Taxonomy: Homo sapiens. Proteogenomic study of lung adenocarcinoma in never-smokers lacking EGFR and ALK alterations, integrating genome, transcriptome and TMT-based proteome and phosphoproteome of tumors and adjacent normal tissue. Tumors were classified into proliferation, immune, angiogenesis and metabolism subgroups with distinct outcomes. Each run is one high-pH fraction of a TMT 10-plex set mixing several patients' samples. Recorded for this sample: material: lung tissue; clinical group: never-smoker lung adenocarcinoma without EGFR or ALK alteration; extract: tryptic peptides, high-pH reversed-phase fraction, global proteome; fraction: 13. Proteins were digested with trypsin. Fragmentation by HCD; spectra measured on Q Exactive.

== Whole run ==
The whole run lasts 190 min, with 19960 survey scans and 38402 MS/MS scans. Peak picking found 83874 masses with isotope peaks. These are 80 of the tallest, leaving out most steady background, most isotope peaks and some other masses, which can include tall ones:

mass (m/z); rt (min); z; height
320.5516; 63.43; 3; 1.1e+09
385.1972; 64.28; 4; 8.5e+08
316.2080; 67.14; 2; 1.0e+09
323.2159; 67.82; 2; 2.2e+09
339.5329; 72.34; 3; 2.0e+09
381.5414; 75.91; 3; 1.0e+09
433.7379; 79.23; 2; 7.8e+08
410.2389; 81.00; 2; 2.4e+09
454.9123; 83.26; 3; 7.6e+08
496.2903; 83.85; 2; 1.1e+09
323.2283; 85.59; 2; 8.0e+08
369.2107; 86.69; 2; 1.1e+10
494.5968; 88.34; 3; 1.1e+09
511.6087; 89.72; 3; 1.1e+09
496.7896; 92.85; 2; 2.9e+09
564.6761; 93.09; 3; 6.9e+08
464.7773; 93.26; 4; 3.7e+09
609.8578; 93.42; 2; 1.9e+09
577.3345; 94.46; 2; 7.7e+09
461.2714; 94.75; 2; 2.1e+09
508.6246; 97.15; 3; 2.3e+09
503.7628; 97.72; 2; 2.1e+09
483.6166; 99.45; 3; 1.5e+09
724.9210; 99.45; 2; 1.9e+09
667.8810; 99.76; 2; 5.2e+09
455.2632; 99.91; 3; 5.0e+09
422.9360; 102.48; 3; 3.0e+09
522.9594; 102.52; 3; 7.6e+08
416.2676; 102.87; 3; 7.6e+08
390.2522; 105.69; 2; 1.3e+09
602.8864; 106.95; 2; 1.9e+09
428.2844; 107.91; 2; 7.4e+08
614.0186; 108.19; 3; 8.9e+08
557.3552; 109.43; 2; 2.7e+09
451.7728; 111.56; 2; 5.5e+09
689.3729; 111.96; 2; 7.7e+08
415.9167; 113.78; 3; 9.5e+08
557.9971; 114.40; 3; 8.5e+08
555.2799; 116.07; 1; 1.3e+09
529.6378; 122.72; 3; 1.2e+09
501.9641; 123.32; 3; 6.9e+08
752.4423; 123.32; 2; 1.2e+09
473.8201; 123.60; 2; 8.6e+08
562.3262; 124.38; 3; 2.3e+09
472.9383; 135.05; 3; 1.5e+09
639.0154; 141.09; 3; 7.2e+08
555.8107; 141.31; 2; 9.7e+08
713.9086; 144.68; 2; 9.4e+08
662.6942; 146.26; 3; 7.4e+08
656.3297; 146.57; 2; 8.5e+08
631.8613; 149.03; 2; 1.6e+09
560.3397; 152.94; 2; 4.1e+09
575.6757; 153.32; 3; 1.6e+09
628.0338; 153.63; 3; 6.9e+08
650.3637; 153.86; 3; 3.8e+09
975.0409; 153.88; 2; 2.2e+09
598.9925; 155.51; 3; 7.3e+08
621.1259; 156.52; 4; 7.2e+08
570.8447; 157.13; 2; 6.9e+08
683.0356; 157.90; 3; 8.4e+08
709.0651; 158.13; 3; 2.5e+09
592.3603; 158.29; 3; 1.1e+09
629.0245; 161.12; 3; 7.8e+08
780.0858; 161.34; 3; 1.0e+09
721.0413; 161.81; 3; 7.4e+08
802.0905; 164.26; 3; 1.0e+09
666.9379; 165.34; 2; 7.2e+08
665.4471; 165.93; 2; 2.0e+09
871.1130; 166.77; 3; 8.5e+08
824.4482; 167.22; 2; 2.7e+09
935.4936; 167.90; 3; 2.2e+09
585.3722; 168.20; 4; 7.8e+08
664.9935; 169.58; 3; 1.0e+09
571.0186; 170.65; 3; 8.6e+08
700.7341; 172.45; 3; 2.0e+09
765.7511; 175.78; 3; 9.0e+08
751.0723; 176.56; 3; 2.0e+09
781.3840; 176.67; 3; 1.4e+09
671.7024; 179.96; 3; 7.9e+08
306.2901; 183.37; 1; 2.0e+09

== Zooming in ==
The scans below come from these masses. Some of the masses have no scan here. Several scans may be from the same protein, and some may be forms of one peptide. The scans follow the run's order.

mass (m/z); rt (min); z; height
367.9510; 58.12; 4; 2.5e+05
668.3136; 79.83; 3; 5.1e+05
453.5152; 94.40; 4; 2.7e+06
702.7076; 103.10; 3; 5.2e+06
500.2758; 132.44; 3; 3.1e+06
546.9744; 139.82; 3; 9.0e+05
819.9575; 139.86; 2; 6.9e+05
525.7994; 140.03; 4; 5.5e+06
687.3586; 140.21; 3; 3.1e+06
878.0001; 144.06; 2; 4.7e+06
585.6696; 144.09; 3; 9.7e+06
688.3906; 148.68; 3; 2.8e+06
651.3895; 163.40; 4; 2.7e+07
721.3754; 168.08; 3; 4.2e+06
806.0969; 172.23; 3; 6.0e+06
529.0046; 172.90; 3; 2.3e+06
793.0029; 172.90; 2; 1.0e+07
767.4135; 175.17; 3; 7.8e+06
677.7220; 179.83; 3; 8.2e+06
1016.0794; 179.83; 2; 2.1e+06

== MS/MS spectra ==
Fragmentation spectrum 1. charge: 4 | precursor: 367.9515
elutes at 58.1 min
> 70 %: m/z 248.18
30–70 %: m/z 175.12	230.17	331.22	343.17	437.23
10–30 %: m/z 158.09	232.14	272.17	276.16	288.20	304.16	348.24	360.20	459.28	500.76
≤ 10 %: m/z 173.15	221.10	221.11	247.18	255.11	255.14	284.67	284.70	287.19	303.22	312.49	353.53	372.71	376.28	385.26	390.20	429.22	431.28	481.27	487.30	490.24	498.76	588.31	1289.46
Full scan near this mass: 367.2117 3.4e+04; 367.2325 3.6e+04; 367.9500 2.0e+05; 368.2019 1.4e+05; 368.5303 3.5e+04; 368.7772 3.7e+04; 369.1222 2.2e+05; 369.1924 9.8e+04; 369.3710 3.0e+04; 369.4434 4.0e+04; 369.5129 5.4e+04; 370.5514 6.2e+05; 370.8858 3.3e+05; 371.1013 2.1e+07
Explained peaks: {"y_1 +R": 175.12, "y_2 +G": 232.14, "y_3 +Q": 360.20, "y_5 +DL": 588.31, "y_6^2 +R": 372.71, "y_7^2 +E": 437.23, "b_1 +[TMT6plex]-T": 331.22, "b_2 +Q": 459.28, "b_6^2": 498.76, "y_1-NH3": 158.09, "y_3-NH3": 343.17, "b_6-NH3^2": 490.24, "a_1": 303.22, "a_2": 431.28, "cleaved tag": 230.17}
What it could be: {"[TMT6plex]-TQHERDLQGR": "confident, 99%"}
Source protein: Myosin-14 (MYH14, Q7Z406)

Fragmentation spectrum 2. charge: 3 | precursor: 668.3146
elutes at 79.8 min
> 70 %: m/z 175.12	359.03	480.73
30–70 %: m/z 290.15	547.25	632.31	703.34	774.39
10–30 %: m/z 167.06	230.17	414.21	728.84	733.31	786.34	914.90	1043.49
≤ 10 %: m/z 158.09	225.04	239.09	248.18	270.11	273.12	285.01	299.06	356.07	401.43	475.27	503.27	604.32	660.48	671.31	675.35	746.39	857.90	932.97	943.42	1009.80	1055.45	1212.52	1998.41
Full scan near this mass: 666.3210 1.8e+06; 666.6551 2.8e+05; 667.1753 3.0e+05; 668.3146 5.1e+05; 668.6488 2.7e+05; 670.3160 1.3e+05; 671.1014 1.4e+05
Explained peaks: {"y_1 +R": 175.12, "y_2 +D": 290.15, "y_5 +AGE": 547.25, "y_7 +AD": 733.31, "y_9^2 +AR": 480.73, "b_3 +[TMT6plex]-GSE": 503.27, "b_4 +E": 632.31, "b_5 +A": 703.34, "b_6 +A": 774.39, "b_9 +PGD": 1043.49, "b_13^2": 728.84, "b_17^2": 914.90, "y_1-NH3": 158.09, "y_2-NH3": 273.12, "y_9-NH3": 943.42, "y_12-NH3": 1212.52, "a_3": 475.27, "a_5": 675.35, "a_6": 746.39, "internal PGD": 270.11, "internal DARA": 414.21, "cleaved tag": 230.17}
What it could be: {"[TMT6plex]-GSEEAAPGDARADAGEDR": "confident, 99%"}
Source protein: Chloride intracellular channel protein 6 (CLIC6, Q96NY7)

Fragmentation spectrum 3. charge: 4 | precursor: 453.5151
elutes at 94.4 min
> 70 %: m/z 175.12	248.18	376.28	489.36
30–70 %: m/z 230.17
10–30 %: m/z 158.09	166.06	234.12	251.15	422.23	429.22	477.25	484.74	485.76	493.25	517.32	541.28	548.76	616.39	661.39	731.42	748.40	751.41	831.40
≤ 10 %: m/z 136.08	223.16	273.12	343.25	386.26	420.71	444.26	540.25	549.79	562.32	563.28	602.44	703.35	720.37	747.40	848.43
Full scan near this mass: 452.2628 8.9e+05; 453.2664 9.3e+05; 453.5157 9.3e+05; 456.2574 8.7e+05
Explained peaks: {"y_1 +K[TMT6plex]": 376.28, "y_2 +L": 489.36, "y_3 +I": 602.44, "b_1 +[TMT6plex]-I": 343.25, "b_7^2": 477.25, "b_8^2 +Q": 541.28, "cleaved tag": 230.17}
What it could be: {"[TMT6plex]-IHGTEEGQQILK[TMT6plex]": "fairly confident, 85%", "something else": "doubtful, 15%"}
Source protein: Nuclear mitotic apparatus protein 1 (NUMA1, Q14980)

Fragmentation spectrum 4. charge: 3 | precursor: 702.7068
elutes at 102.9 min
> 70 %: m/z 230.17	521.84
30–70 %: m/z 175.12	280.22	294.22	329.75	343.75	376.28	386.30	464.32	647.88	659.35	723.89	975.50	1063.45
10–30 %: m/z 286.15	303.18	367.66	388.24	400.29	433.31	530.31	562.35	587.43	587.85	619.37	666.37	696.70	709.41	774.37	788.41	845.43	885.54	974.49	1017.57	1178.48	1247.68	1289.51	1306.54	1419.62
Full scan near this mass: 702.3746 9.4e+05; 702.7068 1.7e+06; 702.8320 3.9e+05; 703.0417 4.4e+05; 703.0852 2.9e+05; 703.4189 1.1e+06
Explained peaks: {"y_1 +R": 175.12, "y_2 +Q": 303.18, "y_4 +NI": 530.31, "y_5 +E": 659.35, "y_6 +D": 774.37, "y_8 +C[Carbamidomethyl]E": 1063.45, "y_9 +D": 1178.48, "y_10 +Q": 1306.54, "y_11 +I": 1419.62, "b_1 +[TMT6plex]-K[TMT6plex]": 587.43, "b_1^2": 294.22, "b_2^2 +V": 343.75, "b_3^2 +I": 400.29, "b_4^2 +Q": 464.32, "b_5^2 +D": 521.84, "b_7^2 +C[Carbamidomethyl]E": 666.37, "b_8^2 +D": 723.89, "b_9^2 +E": 788.41, "b_10^2 +N": 845.43, "y_2-NH3": 286.15, "y_10-NH3": 1289.51, "parent-NH3^3": 696.70, "cleaved tag": 230.17}
What it could be: {"[TMT6plex]-K[TMT6plex]VIQDC[Carbamidomethyl]EDENIQR picked at isotope +1": "confident, 99%"}
Source protein: Integrin alpha-1 (ITGA1, P56199)

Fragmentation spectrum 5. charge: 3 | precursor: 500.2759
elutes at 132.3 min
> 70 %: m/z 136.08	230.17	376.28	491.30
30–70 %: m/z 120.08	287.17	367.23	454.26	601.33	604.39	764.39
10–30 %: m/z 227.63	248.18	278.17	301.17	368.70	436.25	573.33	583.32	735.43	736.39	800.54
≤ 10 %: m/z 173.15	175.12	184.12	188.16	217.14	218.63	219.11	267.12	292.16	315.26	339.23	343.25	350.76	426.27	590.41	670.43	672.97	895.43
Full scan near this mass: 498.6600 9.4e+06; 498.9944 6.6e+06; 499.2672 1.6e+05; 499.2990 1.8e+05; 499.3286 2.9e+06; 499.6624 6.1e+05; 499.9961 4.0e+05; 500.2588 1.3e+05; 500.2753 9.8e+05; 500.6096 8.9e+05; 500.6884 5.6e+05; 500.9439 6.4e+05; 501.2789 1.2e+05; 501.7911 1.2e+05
Explained peaks: {"y_1 +K[TMT6plex]": 376.28, "y_2 +D": 491.30, "y_3 +L": 604.39, "y_4 +M": 735.43, "b_1 +[TMT6plex]-H": 367.23, "b_1^2": 184.12, "b_2 +S": 454.26, "b_2^2": 227.63, "b_3 +F": 601.33, "b_3^2": 301.17, "b_4 +Y": 764.39, "b_5 +M": 895.43, "b_2-H2O": 436.25, "b_2-H2O^2": 218.63, "b_3-H2O": 583.32, "b_3-H2O^2": 292.16, "a_1": 339.23, "a_2": 426.27, "a_3": 573.33, "a_4": 736.39, "immonium F": 120.08, "immonium Y": 136.08, "cleaved tag": 230.17}
What it could be: {"[TMT6plex]-HSFYMLDK[TMT6plex]": "confident, 99%"}
Source protein: Integrin alpha-1 (ITGA1, P56199)

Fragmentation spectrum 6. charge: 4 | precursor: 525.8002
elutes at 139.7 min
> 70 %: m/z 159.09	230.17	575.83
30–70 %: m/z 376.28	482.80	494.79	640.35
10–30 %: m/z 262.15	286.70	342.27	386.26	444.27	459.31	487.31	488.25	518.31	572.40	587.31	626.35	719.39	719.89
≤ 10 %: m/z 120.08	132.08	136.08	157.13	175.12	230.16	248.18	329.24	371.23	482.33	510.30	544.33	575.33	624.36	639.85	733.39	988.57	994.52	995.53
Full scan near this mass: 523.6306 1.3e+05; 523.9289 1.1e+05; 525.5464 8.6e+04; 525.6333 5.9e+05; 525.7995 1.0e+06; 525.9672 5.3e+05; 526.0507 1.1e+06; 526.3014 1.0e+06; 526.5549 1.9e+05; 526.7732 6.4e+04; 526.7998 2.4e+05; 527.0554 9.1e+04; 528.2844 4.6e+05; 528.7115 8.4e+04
Explained peaks: {"y_1 +K[TMT6plex]": 376.28, "b_1 +[TMT6plex]-V": 329.24, "b_2 +D": 444.27, "b_4^2 +YK[TMT6plex]": 482.80, "b_5^2 +A": 518.31, "y_2-CH4SO": 459.31, "y_3-CH4SO": 572.40, "immonium Y": 136.08, "immonium W": 159.09, "cleaved tag": 230.17}
What it could be: {"[TMT6plex]-VDYK[TMT6plex]ANEWLM[Oxidation]K[TMT6plex]": "fairly confident, 90%"}
Source protein: Myosin-14 (MYH14, Q7Z406)

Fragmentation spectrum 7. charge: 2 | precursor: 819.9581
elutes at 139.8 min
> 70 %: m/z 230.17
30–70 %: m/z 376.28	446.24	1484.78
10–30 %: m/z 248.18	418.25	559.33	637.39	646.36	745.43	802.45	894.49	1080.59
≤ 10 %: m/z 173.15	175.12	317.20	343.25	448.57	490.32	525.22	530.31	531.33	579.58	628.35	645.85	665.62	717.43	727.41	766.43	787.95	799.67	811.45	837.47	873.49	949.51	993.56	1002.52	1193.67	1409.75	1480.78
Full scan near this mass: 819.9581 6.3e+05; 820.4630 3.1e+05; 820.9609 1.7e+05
Explained peaks: {"y_1 +K[TMT6plex]": 376.28, "y_2 +N": 490.32, "y_3 +F": 637.39, "y_4 +E": 766.43, "y_5 +A": 837.47, "y_6 +G": 894.49, "y_7 +V": 993.56, "y_8 +S": 1080.59, "y_9 +I": 1193.67, "b_1 +[TMT6plex]-S": 317.20, "b_2 +E": 446.24, "b_3 +I": 559.33, "b_4 +S": 646.36, "b_5 +V": 745.43, "b_6 +G": 802.45, "b_7 +A": 873.49, "b_8 +E": 1002.52, "b_4-H2O": 628.35, "b_5-H2O": 727.41, "a_2": 418.25, "a_3": 531.33, "a_5": 717.43, "parent-NH3^2": 811.45, "cleaved tag": 230.17}
What it could be: {"[TMT6plex]-SEISVGAEFNK[TMT6plex]": "confident, 99%"}
Source protein: Complement component C9 (C9, P02748)

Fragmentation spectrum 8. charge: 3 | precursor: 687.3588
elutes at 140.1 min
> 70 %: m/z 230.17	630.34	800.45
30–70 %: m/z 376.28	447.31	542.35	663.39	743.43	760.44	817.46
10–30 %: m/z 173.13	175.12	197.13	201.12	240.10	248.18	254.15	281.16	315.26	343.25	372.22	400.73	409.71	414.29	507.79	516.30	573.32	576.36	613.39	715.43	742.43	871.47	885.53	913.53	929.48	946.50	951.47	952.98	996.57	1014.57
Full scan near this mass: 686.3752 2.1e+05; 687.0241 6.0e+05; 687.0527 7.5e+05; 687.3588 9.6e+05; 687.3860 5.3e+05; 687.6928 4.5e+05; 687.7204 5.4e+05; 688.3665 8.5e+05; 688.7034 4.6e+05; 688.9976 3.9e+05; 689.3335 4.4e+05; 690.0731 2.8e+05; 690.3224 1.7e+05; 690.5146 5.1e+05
Explained peaks: {"y_1 +R": 175.12, "y_4^2 +TRE": 281.16, "y_6^2 +QE": 409.71, "b_1 +[TMT6plex]-L": 343.25, "b_2 +A": 414.29, "b_3 +Q": 542.35, "b_4 +A": 613.39, "b_5 +E": 742.43, "b_6 +E": 871.47, "a_1": 315.26, "cleaved tag": 230.17, "b_5+i": 743.43}
What it could be: {"[TMT6plex]-LAQAEEQLEQETRER picked at isotope +1": "confident, 99%"}
Source protein: Myosin-14 (MYH14, Q7Z406)

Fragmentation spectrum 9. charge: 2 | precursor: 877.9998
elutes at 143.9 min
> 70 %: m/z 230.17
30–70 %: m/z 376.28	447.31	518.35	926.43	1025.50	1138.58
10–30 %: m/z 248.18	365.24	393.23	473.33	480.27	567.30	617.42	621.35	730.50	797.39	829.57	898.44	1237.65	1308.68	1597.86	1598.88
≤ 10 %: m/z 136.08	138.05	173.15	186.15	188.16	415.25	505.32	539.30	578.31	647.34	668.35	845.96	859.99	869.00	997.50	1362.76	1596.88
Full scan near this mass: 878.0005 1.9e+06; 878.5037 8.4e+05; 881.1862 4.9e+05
Explained peaks: {"y_1 +K[TMT6plex]": 376.28, "y_2 +A": 447.31, "y_3 +A": 518.35, "y_4 +V": 617.42, "y_5 +L": 730.50, "y_6 +V": 829.57, "y_11": 1362.76, "b_1 +[TMT6plex]-Y": 393.23, "b_2 +S": 480.27, "b_3 +S": 567.30, "b_4 +T": 668.35, "b_5 +E": 797.39, "b_6 +E": 926.43, "b_7 +V": 1025.50, "b_8 +L": 1138.58, "b_9 +V": 1237.65, "b_10 +A": 1308.68, "a_1": 365.24, "a_3": 539.30, "a_6": 898.44, "a_7": 997.50, "parent-H2O^2": 869.00, "immonium Y": 136.08, "cleaved tag": 230.17}
What it could be: {"[TMT6plex]-YSSTEEVLVAAK[TMT6plex]": "confident, 99%"}
Source protein: Integrin alpha-1 (ITGA1, P56199)

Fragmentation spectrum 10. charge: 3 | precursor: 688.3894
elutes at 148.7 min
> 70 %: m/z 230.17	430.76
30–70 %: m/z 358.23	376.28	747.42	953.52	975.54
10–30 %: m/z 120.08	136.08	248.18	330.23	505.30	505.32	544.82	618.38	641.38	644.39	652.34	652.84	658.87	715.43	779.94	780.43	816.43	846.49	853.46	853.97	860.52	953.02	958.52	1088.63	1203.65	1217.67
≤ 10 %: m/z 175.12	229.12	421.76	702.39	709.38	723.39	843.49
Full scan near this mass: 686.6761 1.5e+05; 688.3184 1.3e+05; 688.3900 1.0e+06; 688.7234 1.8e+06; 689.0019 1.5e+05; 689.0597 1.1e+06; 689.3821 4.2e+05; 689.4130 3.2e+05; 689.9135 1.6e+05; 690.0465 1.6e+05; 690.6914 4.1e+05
Explained peaks: {"y_1 +K[TMT6plex]": 376.28, "y_2 +E": 505.32, "y_5 +QAR": 860.52, "y_5^2": 430.76, "y_7^2 +LD": 544.82, "y_8 +E": 1217.67, "y_9^2 +V": 658.87, "y_10^2 +E": 723.39, "y_12^2 +FL": 853.46, "b_1 +[TMT6plex]-Q": 358.23, "b_2 +F": 505.30, "b_3 +L": 618.38, "b_4 +E": 747.42, "b_5 +V": 846.49, "b_6 +E": 975.54, "b_7 +L": 1088.63, "b_8 +D": 1203.65, "y_3-NH3": 644.39, "y_4-NH3": 715.43, "y_5-NH3": 843.49, "y_5-H2O^2": 421.76, "b_6-NH3": 958.52, "a_1": 330.23, "internal EV": 229.12, "immonium F": 120.08, "cleaved tag": 230.17, "y_12^2+i": 853.97}
What it could be: {"[TMT6plex]-QFLEVELDQAREK[TMT6plex]": "confident, 99%"}
Source protein: Nuclear mitotic apparatus protein 1 (NUMA1, Q14980)

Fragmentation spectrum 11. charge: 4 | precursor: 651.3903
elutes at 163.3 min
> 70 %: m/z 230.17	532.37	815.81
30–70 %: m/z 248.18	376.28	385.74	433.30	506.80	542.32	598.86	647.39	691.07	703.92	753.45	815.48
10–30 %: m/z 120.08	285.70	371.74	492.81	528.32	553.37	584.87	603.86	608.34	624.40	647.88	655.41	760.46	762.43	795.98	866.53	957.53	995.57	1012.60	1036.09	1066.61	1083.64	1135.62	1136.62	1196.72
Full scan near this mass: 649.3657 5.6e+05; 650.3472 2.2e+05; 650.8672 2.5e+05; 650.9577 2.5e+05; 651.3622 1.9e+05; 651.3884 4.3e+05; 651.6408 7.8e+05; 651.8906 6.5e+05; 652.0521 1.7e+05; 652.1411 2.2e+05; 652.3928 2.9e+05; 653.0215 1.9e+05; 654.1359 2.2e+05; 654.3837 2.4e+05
Explained peaks: {"y_1 +K[TMT6plex]": 376.28, "y_2 +G": 433.30, "y_3 +V": 532.37, "y_4 +D": 647.39, "y_7^2 +SK[TMT6plex]D": 603.86, "y_9^2 +LS": 703.92, "y_10^2 +L": 760.46, "y_11^2 +A": 795.98, "b_3^2 +[TMT6plex]-ALR": 285.70, "b_5^2 +AE": 385.74, "b_7 +LE": 1012.60, "b_7^2": 506.80, "b_8 +A": 1083.64, "b_8^2": 542.32, "b_9 +L": 1196.72, "b_9^2": 598.86, "b_10^2 +L": 655.41, "b_15^2": 1036.09, "b_15^3": 691.07, "b_3-NH3": 553.37, "b_4-NH3": 624.40, "b_5-NH3": 753.45, "b_6-NH3": 866.53, "b_7-NH3": 995.57, "b_8-NH3": 1066.61, "cleaved tag": 230.17}
What it could be: {"[TMT6plex]-ALRAELEALLSSK[TMT6plex]DDVGK[TMT6plex]": "confident, 99%"}
Source protein: Myosin-14 (MYH14, Q7Z406)

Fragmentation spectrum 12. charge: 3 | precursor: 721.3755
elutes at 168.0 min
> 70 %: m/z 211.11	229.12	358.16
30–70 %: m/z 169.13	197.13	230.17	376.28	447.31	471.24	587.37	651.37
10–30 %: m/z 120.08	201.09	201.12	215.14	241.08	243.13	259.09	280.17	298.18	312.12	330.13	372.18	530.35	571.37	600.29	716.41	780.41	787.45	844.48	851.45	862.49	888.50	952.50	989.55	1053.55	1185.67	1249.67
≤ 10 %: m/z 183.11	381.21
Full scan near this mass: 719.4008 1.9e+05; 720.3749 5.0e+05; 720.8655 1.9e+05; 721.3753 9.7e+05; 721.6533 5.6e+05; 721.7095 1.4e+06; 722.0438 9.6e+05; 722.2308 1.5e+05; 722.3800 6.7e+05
Explained peaks: {"y_1 +K[TMT6plex]": 376.28, "y_2 +A": 447.31, "y_4 +GM[Oxidation]": 651.37, "y_5 +E": 780.41, "y_6 +A": 851.45, "y_7 +T": 952.50, "y_8 +T": 1053.55, "y_10 +PV": 1249.67, "b_2 +[Acetyl]-SV": 229.12, "b_3 +E": 358.16, "b_4 +L": 471.24, "b_5 +E": 600.29, "y_3-CH4SO": 530.35, "y_4-CH4SO": 587.37, "y_5-CH4SO": 716.41, "y_6-CH4SO": 787.45, "y_7-CH4SO": 888.50, "y_8-CH4SO": 989.55, "y_10-CH4SO": 1185.67, "b_2-H2O": 211.11, "a_2": 201.12, "internal PV-CO": 169.13, "internal PV": 197.13, "internal EA": 201.09, "internal EL-CO": 215.14, "internal EE-H2O": 241.08, "internal EL": 243.13, "internal EE": 259.09, "internal PVT-H2O": 280.17, "internal PVT": 298.18, "internal EEA-H2O": 312.12, "internal EEA": 330.13, "internal ELE": 372.18, "cleaved tag": 230.17}
What it could be: {"[Acetyl]-SVELEEALPVTTAEGM[Oxidation]AK[TMT6plex]": "confident, 99%"}
Source protein: Histone H1.10 (H1-10, Q92522)

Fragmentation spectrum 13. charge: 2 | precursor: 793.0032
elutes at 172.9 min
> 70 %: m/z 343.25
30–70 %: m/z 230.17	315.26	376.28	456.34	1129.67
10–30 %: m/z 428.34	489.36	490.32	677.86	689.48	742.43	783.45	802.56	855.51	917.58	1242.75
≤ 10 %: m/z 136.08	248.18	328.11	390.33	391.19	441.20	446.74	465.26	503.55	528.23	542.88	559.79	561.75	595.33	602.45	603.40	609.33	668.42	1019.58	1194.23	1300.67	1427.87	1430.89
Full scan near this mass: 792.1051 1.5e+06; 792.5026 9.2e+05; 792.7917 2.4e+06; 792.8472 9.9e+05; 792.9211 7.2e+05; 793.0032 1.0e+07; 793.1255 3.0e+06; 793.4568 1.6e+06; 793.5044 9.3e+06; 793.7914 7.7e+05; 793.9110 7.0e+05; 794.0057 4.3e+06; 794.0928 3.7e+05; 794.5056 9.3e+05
Explained peaks: {"y_1 +K[TMT6plex]": 376.28, "y_2 +L": 489.36, "y_3 +L": 602.45, "y_4 +S": 689.48, "y_5 +L": 802.56, "y_6 +D": 917.58, "y_8 +PD": 1129.67, "y_9 +I": 1242.75, "b_1 +[TMT6plex]-L": 343.25, "b_2 +I": 456.34, "b_4 +PD": 668.42, "b_5 +D": 783.45, "a_1": 315.26, "a_2": 428.34, "internal PDD": 328.11, "internal IPDD": 441.20, "internal PDDLS": 528.23, "cleaved tag": 230.17}
What it could be: {"[TMT6plex]-LIPDDLSLLK[TMT6plex]": "confident, 99%"}
Source protein: NFATC2-interacting protein (NFATC2IP, Q8NCF5)

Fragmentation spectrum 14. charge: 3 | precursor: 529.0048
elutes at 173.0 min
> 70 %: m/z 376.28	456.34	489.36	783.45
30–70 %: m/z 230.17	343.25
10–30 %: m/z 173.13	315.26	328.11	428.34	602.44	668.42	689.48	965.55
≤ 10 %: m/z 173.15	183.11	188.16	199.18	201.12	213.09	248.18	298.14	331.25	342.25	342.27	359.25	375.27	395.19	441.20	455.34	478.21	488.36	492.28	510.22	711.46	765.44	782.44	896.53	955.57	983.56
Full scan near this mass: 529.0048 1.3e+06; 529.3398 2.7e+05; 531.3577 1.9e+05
The same neutral mass as scan 13, at another charge and at about the same time. Shared peaks include scan 13's b_1, b_2, b_4, b_5, y_1, y_2, y_3 and y_4.
Explained peaks: {"y_1 +K[TMT6plex]": 376.28, "y_2 +L": 489.36, "y_3 +L": 602.44, "y_4 +S": 689.48, "b_1 +[TMT6plex]-L": 343.25, "b_2 +I": 456.34, "b_4 +PD": 668.42, "b_5 +D": 783.45, "b_6 +L": 896.53, "b_7 +S": 983.56, "y_1-NH3": 359.25, "b_5-H2O": 765.44, "b_7-H2O": 965.55, "a_1": 315.26, "a_2": 428.34, "a_7": 955.57, "internal LS-CO": 173.13, "internal LS-H2O": 183.11, "internal LS": 201.12, "internal PD": 213.09, "internal PDD": 328.11, "internal IPDD": 441.20, "cleaved tag": 230.17}
What it could be: {"[TMT6plex]-LIPDDLSLLK[TMT6plex]": "confident, 99%"}
Source protein: NFATC2-interacting protein (NFATC2IP, Q8NCF5)

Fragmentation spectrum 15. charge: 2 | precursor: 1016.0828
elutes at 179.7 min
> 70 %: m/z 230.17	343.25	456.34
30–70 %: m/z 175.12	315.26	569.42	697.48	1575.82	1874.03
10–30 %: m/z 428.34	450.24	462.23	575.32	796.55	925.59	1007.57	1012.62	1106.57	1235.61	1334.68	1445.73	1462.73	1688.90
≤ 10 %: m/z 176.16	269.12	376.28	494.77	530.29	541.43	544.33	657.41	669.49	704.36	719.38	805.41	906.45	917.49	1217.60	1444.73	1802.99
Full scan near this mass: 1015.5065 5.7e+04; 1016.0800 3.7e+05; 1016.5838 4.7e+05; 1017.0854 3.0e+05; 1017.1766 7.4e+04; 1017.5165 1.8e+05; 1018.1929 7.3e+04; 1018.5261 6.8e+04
Explained peaks: {"y_1 +R": 175.12, "y_4 +SAE": 462.23, "y_5 +L": 575.32, "y_6 +E": 704.36, "y_7 +T": 805.41, "y_8 +T": 906.45, "y_10 +SL": 1106.57, "y_11 +E": 1235.61, "y_12 +V": 1334.68, "y_13 +Q": 1462.73, "y_14 +L": 1575.82, "y_15 +L": 1688.90, "b_1 +[TMT6plex]-L": 343.25, "b_2 +L": 456.34, "b_3 +L": 569.42, "b_4 +Q": 697.48, "b_5 +V": 796.55, "b_6 +E": 925.59, "b_7 +S": 1012.62, "y_11-H2O": 1217.60, "y_13-H2O": 1444.73, "a_1": 315.26, "a_2": 428.34, "a_3": 541.43, "a_4": 669.49, "parent-NH3^2": 1007.57, "cleaved tag": 230.17, "y_13-H2O+i": 1445.73}
What it could be: {"[TMT6plex]-LLLQVESLTTELSAER": "confident, 99%"}
Source protein: Myosin-14 (MYH14, Q7Z406)

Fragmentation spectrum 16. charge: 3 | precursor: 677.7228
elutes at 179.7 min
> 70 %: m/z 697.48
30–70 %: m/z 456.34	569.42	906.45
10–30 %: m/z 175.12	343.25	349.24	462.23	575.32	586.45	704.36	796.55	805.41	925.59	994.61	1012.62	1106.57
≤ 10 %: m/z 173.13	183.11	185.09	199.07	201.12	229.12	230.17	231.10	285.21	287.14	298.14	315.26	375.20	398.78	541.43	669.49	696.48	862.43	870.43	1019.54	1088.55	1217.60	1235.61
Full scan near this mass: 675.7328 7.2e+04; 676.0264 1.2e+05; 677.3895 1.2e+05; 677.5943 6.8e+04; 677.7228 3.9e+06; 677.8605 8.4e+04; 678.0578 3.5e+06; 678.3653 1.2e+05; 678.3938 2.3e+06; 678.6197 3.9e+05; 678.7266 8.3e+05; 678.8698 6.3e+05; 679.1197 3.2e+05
Same neutral mass as scan 15, in a different charge state and at about the same time. The peaks in common include that scan's y_1, y_4, y_5, y_6, y_7, y_8, y_10 and y_11.
Explained peaks: {"y_1 +R": 175.12, "y_3 +AE": 375.20, "y_4 +S": 462.23, "y_5 +L": 575.32, "y_6 +E": 704.36, "y_7 +T": 805.41, "y_8 +T": 906.45, "y_9 +L": 1019.54, "y_10 +S": 1106.57, "y_11 +E": 1235.61, "b_1 +[TMT6plex]-L": 343.25, "b_2 +L": 456.34, "b_3 +L": 569.42, "b_4 +Q": 697.48, "b_5 +V": 796.55, "b_6 +E": 925.59, "b_7 +S": 1012.62, "y_2-NH3": 287.14, "y_10-H2O": 1088.55, "y_11-H2O": 1217.60, "b_7-H2O": 994.61, "a_1": 315.26, "a_3": 541.43, "a_4": 669.49, "internal SL-CO": 173.13, "internal SL-H2O": 183.11, "internal SL": 201.12, "internal VE": 229.12, "internal TE": 231.10, "cleaved tag": 230.17}
What it could be: {"[TMT6plex]-LLLQVESLTTELSAER": "confident, 99%"}
Source protein: Myosin-14 (MYH14, Q7Z406)

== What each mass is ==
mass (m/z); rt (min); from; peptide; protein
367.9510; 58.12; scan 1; [TMT6plex]-TQHERDLQGR; MYH14
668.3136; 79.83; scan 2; [TMT6plex]-GSEEAAPGDARADAGEDR; CLIC6
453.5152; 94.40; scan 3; [TMT6plex]-IHGTEEGQQILK[TMT6plex]; NUMA1
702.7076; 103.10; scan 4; [TMT6plex]-K[TMT6plex]VIQDC[Carbamidomethyl]EDENIQR picked at isotope +1; ITGA1
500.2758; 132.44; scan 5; [TMT6plex]-HSFYMLDK[TMT6plex]; ITGA1
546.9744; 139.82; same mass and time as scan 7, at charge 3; [TMT6plex]-SEISVGAEFNK[TMT6plex]; C9
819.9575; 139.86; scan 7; [TMT6plex]-SEISVGAEFNK[TMT6plex]; C9
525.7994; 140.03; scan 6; [TMT6plex]-VDYK[TMT6plex]ANEWLM[Oxidation]K[TMT6plex]; MYH14
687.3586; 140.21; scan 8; [TMT6plex]-LAQAEEQLEQETRER picked at isotope +1; MYH14
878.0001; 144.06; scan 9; [TMT6plex]-YSSTEEVLVAAK[TMT6plex]; ITGA1
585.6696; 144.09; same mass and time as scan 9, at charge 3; [TMT6plex]-YSSTEEVLVAAK[TMT6plex]; ITGA1
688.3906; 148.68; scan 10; [TMT6plex]-QFLEVELDQAREK[TMT6plex]; NUMA1
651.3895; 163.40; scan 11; [TMT6plex]-ALRAELEALLSSK[TMT6plex]DDVGK[TMT6plex]; MYH14
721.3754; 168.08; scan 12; [Acetyl]-SVELEEALPVTTAEGM[Oxidation]AK[TMT6plex]; H1-10
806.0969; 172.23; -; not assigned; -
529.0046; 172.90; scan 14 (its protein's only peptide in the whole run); [TMT6plex]-LIPDDLSLLK[TMT6plex]; NFATC2IP (rests on one peptide)
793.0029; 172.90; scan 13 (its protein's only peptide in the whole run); [TMT6plex]-LIPDDLSLLK[TMT6plex]; NFATC2IP (rests on one peptide)
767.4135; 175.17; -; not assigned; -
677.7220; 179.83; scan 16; [TMT6plex]-LLLQVESLTTELSAER; MYH14
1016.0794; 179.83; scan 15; [TMT6plex]-LLLQVESLTTELSAER; MYH14

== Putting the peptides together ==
- Scans 1, 6, 8, 11, 15 and 16: 5 peptides of Myosin-14 (MYH14, Q7Z406). These scans cover residues 603-613, 1525-1542, 1591-1600, 1779-1794 and 1840-1854 of its 1995 residues.
- Scans 3 and 10: 2 peptides of Nuclear mitotic apparatus protein 1 (NUMA1, Q14980). These scans cover residues 43-54 and 1463-1475 of its 2115 residues.
- Scans 4, 5 and 9: 3 peptides of Integrin alpha-1 (ITGA1, P56199). These scans cover residues 227-238, 292-304 and 759-766 of its 1179 residues.